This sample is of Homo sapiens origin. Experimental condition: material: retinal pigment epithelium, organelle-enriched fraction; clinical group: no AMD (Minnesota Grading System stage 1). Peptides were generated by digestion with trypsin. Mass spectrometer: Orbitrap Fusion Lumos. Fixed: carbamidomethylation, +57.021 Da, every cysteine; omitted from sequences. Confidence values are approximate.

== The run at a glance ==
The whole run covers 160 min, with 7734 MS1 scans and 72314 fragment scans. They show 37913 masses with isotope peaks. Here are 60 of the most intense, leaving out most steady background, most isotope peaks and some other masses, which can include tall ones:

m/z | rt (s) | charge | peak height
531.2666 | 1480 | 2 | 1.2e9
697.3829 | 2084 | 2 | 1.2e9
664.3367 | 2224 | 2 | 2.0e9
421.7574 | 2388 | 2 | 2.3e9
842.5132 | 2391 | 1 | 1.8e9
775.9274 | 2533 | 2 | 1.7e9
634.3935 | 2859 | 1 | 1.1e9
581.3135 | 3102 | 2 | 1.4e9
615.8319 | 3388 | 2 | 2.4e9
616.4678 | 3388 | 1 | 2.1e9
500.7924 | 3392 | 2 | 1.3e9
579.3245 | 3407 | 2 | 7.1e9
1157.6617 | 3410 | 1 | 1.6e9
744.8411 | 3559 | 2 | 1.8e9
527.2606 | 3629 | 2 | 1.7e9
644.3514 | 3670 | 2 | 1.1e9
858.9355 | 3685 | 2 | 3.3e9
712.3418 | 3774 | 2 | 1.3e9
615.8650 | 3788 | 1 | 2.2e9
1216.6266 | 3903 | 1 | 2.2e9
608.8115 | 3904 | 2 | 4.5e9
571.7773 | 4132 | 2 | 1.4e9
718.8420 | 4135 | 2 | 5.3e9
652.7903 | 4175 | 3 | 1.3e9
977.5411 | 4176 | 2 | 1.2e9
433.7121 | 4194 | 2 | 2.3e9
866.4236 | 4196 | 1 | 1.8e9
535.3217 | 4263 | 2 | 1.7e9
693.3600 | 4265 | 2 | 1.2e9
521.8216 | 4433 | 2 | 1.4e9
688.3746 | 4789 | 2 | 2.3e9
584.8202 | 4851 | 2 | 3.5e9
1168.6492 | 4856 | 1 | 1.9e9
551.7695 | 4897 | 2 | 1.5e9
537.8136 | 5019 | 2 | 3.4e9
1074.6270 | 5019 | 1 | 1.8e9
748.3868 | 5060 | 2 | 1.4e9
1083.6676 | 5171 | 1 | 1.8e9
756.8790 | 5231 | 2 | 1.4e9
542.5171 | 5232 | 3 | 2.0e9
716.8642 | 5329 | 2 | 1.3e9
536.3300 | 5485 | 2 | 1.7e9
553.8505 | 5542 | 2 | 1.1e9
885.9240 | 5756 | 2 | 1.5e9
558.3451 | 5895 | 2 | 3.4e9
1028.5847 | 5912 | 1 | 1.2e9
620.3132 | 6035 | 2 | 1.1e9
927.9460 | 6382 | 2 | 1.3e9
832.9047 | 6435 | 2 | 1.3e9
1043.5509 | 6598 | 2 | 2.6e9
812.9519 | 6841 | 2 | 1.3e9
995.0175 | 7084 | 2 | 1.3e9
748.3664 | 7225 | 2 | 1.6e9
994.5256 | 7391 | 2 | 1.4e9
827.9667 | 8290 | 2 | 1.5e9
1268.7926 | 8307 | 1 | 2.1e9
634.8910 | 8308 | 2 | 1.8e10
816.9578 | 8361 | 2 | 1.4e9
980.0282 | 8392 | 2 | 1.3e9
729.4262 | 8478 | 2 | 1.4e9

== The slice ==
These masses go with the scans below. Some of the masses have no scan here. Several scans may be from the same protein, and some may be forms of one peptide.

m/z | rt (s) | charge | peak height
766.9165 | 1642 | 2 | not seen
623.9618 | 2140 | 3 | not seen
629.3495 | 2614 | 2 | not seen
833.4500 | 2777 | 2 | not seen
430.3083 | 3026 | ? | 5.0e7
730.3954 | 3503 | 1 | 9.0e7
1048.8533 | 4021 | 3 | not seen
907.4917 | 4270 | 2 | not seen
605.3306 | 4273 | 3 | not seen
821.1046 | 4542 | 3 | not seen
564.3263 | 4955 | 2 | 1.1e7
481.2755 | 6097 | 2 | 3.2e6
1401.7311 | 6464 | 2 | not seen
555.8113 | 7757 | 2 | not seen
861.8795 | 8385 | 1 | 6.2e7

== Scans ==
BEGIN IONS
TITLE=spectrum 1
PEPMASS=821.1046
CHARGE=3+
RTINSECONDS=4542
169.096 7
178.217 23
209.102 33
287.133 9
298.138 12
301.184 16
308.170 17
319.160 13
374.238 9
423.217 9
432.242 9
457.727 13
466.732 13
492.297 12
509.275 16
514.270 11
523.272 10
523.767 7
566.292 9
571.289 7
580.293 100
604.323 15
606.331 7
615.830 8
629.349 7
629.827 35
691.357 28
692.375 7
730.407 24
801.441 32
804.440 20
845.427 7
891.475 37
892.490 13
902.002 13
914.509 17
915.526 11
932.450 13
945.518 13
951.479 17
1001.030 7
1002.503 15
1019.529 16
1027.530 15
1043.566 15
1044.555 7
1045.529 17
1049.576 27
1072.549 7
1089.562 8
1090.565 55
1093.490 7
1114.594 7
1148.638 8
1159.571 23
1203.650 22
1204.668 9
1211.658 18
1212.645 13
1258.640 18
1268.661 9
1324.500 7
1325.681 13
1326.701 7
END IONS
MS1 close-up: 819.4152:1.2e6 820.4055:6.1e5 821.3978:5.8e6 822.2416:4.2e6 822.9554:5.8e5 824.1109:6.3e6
Ranking:
1) AHVLAHSESINVIAQSLSTENIK (confident, 99%)
Peak labels: 374.24 (y3) | 604.32 (y5) | 691.36 (y6) | 804.44 (y7) | 891.48 (y8) | 1019.53 (y9) | 1090.57 (y10) | 1203.65 (y11) | 209.10 (b2) | 308.17 (b3) | 492.30 (b5) | 629.35 (b6) | 845.43 (b8) | 423.22 (b8++) | 932.45 (b9) | 466.73 (b9++) | 1045.53 (b10) | 523.27 (b10++) | 1159.57 (b11) | 580.29 (b11++) | 1258.64 (b12) | 629.83 (b12++) | 1002.50 (y9-NH3) | 1072.55 (y10-H2O) | 457.73 (b9-H2O++) | 1027.53 (b10-H2O) | 514.27 (b10-H2O++) | 571.29 (b11-H2O++) | 287.13 (internal AQS)

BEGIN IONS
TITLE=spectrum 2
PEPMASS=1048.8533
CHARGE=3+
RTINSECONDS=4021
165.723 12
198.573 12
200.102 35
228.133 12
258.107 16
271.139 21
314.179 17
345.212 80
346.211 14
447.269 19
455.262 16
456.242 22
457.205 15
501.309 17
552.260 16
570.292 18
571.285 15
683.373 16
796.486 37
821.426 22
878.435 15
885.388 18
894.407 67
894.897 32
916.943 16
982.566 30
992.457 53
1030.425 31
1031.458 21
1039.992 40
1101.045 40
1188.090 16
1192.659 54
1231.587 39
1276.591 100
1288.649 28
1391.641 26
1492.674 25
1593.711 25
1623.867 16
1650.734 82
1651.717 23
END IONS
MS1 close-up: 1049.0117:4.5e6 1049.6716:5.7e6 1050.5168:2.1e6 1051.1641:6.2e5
Ranking:
1) GAAAADLLSSSPESQHGGTQSPGGGQPLLQPTK (probable, 90%)
Peak labels: 345.21 (y3) | 796.49 (y7) | 1192.66 (y12) | 1101.05 (y22++) | 1188.09 (y24++) | 1231.59 (y25++) | 200.10 (b3) | 271.14 (b4) | 457.21 (b6) | 570.29 (b7) | 683.37 (b8) | 455.26 (y4-H2O) | 456.24 (y4-NH3) | 228.13 (y4-H2O++) | 258.11 (internal AAD)

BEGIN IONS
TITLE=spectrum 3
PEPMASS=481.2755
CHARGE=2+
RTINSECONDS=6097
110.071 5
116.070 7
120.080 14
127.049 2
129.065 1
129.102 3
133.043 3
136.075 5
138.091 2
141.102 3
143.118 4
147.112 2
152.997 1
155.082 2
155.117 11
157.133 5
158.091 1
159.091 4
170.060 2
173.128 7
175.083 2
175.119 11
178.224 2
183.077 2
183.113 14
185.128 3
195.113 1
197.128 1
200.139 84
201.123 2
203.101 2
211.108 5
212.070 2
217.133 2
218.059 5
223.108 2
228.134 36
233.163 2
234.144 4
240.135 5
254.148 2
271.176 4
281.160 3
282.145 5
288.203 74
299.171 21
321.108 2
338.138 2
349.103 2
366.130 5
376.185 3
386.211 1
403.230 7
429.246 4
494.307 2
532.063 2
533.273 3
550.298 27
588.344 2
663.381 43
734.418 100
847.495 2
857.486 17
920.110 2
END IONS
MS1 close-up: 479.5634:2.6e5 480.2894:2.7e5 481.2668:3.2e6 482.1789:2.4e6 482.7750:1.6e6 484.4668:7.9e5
Ranking:
1) NLAIFDLR (confident, 99%)
Peak labels: 175.12 (y1) | 288.20 (y2) | 403.23 (y3) | 550.30 (y4) | 663.38 (y5) | 734.42 (y6) | 847.50 (y7) | 228.13 (b2) | 299.17 (b3) | 158.09 (y1-NH3) | 533.27 (y4-NH3) | 211.11 (b2-NH3) | 281.16 (b3-H2O) | 282.15 (b3-NH3) | 200.14 (a2) | 271.18 (a3) | 157.13 (internal LA-CO) | 185.13 (internal LA) | 376.19 (internal IFD) | 120.08 (F immonium)

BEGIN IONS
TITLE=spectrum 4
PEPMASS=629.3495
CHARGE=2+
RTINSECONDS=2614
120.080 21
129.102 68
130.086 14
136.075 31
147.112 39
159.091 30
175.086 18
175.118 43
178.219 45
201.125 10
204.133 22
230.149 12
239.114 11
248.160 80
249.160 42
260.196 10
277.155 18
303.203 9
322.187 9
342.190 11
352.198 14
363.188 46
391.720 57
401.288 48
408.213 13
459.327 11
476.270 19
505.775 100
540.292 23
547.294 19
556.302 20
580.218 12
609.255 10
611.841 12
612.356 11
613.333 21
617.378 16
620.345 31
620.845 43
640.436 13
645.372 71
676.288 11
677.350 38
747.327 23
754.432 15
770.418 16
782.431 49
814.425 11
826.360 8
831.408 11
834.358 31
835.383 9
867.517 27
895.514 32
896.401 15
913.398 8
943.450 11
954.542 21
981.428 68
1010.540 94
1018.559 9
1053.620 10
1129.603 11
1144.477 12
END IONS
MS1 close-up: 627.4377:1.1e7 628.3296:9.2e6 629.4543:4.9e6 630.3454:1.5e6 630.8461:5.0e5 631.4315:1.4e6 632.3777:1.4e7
Ranking:
1) RFELVHIDTK (confident, 99%)
Peak labels: 147.11 (y1) | 248.16 (y2) | 363.19 (y3) | 476.27 (y4) | 613.33 (y5) | 645.37 (b5) | 782.43 (b6) | 391.72 (b6++) | 895.51 (b7) | 1010.54 (b8) | 505.78 (b8++) | 556.30 (b9++) | 129.10 (y1-H2O) | 130.09 (y1-NH3) | 230.15 (y2-H2O) | 547.29 (b9-H2O++) | 617.38 (a5) | 754.43 (a6) | 867.52 (a7) | 620.35 (prec-H2O++) | 620.85 (prec-NH3++) | 120.08 (F immonium)

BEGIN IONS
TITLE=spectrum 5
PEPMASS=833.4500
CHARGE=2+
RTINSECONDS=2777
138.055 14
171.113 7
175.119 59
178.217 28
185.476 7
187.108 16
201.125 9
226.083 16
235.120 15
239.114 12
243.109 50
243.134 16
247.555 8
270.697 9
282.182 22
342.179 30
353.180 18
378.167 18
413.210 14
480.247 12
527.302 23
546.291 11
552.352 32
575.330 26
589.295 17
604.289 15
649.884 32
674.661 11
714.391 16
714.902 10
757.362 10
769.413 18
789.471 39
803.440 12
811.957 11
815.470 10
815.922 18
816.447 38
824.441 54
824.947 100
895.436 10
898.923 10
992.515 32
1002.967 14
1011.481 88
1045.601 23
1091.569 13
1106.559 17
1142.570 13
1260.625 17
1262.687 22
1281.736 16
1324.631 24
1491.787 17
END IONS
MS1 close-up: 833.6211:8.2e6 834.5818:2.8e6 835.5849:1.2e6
Ranking:
1) HTEHVFALRPVGFR (probable, 90%)
Peak labels: 175.12 (y1) | 575.33 (y5) | 649.88 (y11++) | 714.39 (y12++) | 239.11 (b2) | 604.29 (b5) | 1091.57 (b9) | 546.29 (b9++) | 1491.79 (b13) | 1045.60 (y9-NH3) | 1281.74 (y11-NH3) | 824.44 (prec-H2O++) | 824.95 (prec-NH3++)

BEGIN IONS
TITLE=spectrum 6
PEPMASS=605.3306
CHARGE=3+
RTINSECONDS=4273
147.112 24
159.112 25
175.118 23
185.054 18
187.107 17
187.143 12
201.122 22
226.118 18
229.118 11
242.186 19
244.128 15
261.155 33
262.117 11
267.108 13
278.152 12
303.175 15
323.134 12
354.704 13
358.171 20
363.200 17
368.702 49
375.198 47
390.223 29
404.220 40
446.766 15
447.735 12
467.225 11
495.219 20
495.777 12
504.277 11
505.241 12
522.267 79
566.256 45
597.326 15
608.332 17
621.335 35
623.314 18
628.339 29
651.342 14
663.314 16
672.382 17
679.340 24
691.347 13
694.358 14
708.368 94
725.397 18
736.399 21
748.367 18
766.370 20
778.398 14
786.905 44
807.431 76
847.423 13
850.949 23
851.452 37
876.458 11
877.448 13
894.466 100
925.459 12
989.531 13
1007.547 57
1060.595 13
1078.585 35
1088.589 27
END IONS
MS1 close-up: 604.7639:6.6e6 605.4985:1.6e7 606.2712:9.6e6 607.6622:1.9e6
Ranking:
1) LKDIEHALSVSVFNNK (confident, 99%)
Peak labels: 147.11 (y1) | 261.16 (y2) | 375.20 (y3) | 522.27 (y4) | 621.34 (y5) | 708.37 (y6) | 894.47 (y8) | 447.74 (y8++) | 1078.59 (y10) | 608.33 (y11++) | 786.91 (y14++) | 850.95 (y15++) | 242.19 (b2) | 736.40 (b6) | 368.70 (b6++) | 807.43 (b7) | 404.22 (b7++) | 1007.55 (b9) | 504.28 (b9++) | 597.33 (b11++) | 244.13 (y2-NH3) | 358.17 (y3-NH3) | 505.24 (y4-NH3) | 691.35 (y6-NH3) | 876.46 (y8-H2O) | 877.45 (y8-NH3) | 778.40 (y14-NH3++) | 989.53 (b9-H2O) | 159.11 (internal SV-CO) | 187.11 (internal SV) | 201.12 (internal LS) | 229.12 (internal DI) | 262.12 (internal FN) | 267.11 (internal EH) | 495.22 (internal DIEH) | 851.45 (y15++ M+1)

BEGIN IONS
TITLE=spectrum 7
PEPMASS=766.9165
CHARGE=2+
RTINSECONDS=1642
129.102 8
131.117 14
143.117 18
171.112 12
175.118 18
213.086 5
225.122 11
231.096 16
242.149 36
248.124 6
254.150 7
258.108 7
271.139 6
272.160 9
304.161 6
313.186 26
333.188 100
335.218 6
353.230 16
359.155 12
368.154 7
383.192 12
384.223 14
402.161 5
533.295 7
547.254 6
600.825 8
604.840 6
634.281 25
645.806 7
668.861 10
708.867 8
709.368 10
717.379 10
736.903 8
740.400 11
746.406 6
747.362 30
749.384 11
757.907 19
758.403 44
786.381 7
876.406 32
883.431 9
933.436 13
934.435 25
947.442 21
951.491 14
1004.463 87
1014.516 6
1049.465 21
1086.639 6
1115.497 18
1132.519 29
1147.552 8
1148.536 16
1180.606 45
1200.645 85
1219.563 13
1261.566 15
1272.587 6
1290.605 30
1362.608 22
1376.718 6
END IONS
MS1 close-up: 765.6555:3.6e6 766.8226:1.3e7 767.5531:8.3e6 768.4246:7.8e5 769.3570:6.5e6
Ranking:
1) VPRPSLHQAVDTGR (probable, 90%)
Peak labels: 175.12 (y1) | 333.19 (y3) | 883.43 (y8) | 1180.61 (y11) | 668.86 (y12++) | 717.38 (y13++) | 353.23 (b3) | 1200.65 (b11) | 600.83 (b11++) | 708.87 (y13-NH3++) | 335.22 (b3-H2O) | 757.91 (prec-H2O++) | 758.40 (prec-NH3++) | 709.37 (y13-NH3++ M+1)
Probably mixed in: AVTEQGAELSNEER, 2+, precursor 766.86. Ions: 171.11 (b2) | 272.16 (b3) | 304.16 (y2) | 634.28 (y5) | 747.36 (y6) | 876.41 (y7) | 947.44 (y8) | 1004.46 (y9) | 1132.52 (y10) | 1261.57 (y11) | 1362.61 (y12)

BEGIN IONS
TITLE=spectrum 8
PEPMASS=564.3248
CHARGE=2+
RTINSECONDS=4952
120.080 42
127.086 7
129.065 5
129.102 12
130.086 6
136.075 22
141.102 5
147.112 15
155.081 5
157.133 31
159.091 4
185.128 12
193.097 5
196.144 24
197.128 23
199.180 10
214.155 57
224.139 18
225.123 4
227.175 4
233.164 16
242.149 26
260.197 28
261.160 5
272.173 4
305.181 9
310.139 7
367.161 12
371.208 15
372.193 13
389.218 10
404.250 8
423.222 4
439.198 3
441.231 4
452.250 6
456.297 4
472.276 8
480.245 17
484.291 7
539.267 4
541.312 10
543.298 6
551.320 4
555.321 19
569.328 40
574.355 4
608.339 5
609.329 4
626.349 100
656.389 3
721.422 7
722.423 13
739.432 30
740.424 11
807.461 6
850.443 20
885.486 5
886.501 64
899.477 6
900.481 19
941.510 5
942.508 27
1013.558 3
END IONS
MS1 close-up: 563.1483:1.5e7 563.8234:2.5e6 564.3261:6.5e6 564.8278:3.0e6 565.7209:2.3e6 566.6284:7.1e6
Ranking:
1) QIFIGPPDIK (confident, 99%)
Peak labels: 147.11 (y1) | 260.20 (y2) | 472.28 (y4) | 569.33 (y5) | 626.35 (y6) | 739.43 (y7) | 886.50 (y8) | 242.15 (b2) | 389.22 (b3) | 129.10 (y1-H2O) | 130.09 (y1-NH3) | 551.32 (y5-H2O) | 608.34 (y6-H2O) | 609.33 (y6-NH3) | 721.42 (y7-H2O) | 224.14 (b2-H2O) | 225.12 (b2-NH3) | 371.21 (b3-H2O) | 372.19 (b3-NH3) | 484.29 (b4-H2O) | 541.31 (b5-H2O) | 850.44 (b8-H2O) | 214.16 (a2) | 555.32 (prec-H2O++) | 127.09 (internal GP-CO) | 155.08 (internal GP) | 233.16 (internal IF-CO) | 261.16 (internal IF) | 310.14 (internal PPD) | 367.16 (internal GPPD) | 423.22 (internal PPDI) | 120.08 (F immonium)

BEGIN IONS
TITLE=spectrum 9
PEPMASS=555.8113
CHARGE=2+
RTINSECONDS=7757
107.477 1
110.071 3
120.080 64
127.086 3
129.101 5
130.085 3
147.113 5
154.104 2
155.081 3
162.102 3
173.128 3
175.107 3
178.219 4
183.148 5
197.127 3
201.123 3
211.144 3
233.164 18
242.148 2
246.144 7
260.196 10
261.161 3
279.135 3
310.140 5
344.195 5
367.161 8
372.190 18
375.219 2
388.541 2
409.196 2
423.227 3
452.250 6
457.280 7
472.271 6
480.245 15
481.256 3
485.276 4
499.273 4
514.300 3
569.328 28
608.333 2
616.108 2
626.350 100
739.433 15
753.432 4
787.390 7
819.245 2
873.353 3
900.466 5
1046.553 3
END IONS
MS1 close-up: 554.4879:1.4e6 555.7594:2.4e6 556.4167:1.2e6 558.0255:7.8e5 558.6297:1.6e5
Against scan 8, this peptide measures about 17.03 Da lighter. Recurring here: scan 8's y1, y2, y4, y5, y6 and y7. Moved by the same mass: scan 8's b3 to 372.19.
Ranking:
1) [Gln->pyro-Glu]-QIFIGPPDIK (confident, 99%)
Peak labels: 147.11 (y1) | 260.20 (y2) | 375.22 (y3) | 472.27 (y4) | 569.33 (y5) | 626.35 (y6) | 739.43 (y7) | 372.19 (b3) | 485.28 (b4) | 129.10 (y1-H2O) | 130.09 (y1-NH3) | 608.33 (y6-H2O) | 197.13 (a2) | 344.20 (a3) | 457.28 (a4) | 127.09 (internal GP-CO) | 155.08 (internal GP) | 233.16 (internal IF-CO) | 261.16 (internal IF) | 310.14 (internal PPD) | 367.16 (internal GPPD) | 120.08 (F immonium)

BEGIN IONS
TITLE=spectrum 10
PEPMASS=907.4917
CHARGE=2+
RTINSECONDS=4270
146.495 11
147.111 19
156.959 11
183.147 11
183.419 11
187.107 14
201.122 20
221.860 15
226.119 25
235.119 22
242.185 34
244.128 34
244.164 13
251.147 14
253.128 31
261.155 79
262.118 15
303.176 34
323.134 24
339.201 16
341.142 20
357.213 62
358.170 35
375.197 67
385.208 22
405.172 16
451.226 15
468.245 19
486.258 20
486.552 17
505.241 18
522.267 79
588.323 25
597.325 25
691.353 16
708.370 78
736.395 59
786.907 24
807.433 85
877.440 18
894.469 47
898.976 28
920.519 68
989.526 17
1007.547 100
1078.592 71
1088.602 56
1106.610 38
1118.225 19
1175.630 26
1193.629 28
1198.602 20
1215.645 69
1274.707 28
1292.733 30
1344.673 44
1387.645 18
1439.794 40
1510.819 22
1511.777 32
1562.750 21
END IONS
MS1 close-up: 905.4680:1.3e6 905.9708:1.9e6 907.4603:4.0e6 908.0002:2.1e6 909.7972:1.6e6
The same neutral mass as scan 6, in a different charge state and at about the same time. Shared peaks include that scan's y1, y2, y3, y4, y6, y8, y10 and y14++.
Ranking:
1) LKDIEHALSVSVFNNK (confident, 99%)
Peak labels: 147.11 (y1) | 261.16 (y2) | 375.20 (y3) | 522.27 (y4) | 708.37 (y6) | 894.47 (y8) | 1078.59 (y10) | 1215.65 (y11) | 1344.67 (y12) | 786.91 (y14++) | 242.19 (b2) | 357.21 (b3) | 736.40 (b6) | 807.43 (b7) | 920.52 (b8) | 1007.55 (b9) | 1106.61 (b10) | 1193.63 (b11) | 597.33 (b11++) | 1292.73 (b12) | 1439.79 (b13) | 244.13 (y2-NH3) | 358.17 (y3-NH3) | 505.24 (y4-NH3) | 691.35 (y6-NH3) | 877.44 (y8-NH3) | 1198.60 (y11-NH3) | 339.20 (b3-H2O) | 989.53 (b9-H2O) | 1088.60 (b10-H2O) | 1175.63 (b11-H2O) | 588.32 (b11-H2O++) | 1274.71 (b12-H2O) | 898.98 (prec-NH3++) | 187.11 (internal SV) | 201.12 (internal LS) | 262.12 (internal FN) | 451.23 (internal IEHA) | 486.26 (internal KDIE)

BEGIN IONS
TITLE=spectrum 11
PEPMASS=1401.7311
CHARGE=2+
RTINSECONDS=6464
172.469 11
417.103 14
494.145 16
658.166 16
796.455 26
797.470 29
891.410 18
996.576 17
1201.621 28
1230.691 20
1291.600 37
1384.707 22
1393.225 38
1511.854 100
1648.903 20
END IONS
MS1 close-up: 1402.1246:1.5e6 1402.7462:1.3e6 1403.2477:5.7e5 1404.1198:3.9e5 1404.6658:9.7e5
Ranking:
1) ESALPCQASPLHPALAYSLPQSPIVR (possible, 60%)
Peak labels: 796.46 (y7) | 996.58 (y9) | 1230.69 (y11) | 1511.85 (y14) | 1648.90 (y15) | 1201.62 (y22++) | 1291.60 (b12) | 1393.23 (prec-NH3++)

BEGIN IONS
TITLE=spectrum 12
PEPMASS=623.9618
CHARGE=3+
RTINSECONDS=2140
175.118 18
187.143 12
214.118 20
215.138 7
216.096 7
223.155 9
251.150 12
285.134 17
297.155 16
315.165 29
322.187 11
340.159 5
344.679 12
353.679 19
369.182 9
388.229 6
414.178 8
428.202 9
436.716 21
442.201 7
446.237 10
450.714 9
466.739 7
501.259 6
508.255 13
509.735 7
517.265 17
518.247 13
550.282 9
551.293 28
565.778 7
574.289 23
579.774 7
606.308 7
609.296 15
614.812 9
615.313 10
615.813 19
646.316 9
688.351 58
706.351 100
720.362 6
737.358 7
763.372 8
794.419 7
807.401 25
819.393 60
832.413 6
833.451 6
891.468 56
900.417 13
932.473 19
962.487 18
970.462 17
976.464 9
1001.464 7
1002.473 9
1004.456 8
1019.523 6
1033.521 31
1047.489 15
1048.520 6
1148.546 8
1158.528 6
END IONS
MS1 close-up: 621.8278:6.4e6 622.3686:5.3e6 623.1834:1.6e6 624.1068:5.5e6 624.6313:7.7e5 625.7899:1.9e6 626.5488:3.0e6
Ranking:
1) HIKENDYYTPTGEFR (confident, 99%)
Peak labels: 175.12 (y1) | 322.19 (y2) | 508.26 (y4) | 609.30 (y5) | 706.35 (y6) | 353.68 (y6++) | 807.40 (y7) | 970.46 (y8) | 251.15 (b2) | 737.36 (b6) | 369.18 (b6++) | 900.42 (b7) | 450.71 (b7++) | 344.68 (y6-H2O++) | 442.20 (b7-NH3++) | 223.16 (a2)

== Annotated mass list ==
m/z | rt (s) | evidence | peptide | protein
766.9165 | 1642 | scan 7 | VPRPSLHQAVDTGR | EFR3B
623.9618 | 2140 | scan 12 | HIKENDYYTPTGEFR | STT3A
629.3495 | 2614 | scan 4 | RFELVHIDTK | DAAM1
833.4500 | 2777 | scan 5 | HTEHVFALRPVGFR | ITGB5
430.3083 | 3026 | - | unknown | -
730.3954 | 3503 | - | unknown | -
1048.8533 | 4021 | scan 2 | GAAAADLLSSSPESQHGGTQSPGGGQPLLQPTK | PTPN23
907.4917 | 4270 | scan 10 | LKDIEHALSVSVFNNK | TOR1A
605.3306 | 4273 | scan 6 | LKDIEHALSVSVFNNK | TOR1A
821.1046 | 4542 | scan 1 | AHVLAHSESINVIAQSLSTENIK | DAAM1
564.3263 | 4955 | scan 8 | QIFIGPPDIK | AFG3L2
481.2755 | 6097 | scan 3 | NLAIFDLR | MIOS
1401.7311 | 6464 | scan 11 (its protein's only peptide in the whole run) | ESALPCQASPLHPALAYSLPQSPIVR (uncertain) | GLMP, if the peptide is right (rests on one peptide)
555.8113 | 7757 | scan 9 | [Gln->pyro-Glu]-QIFIGPPDIK | AFG3L2
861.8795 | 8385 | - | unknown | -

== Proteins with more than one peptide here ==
- Scans 1 and 4: 2 peptides of Disheveled-associated activator of morphogenesis 1 (DAAM1, Q9Y4D1). These scans cover residues 196-218 and 349-358 of its 1078 residues.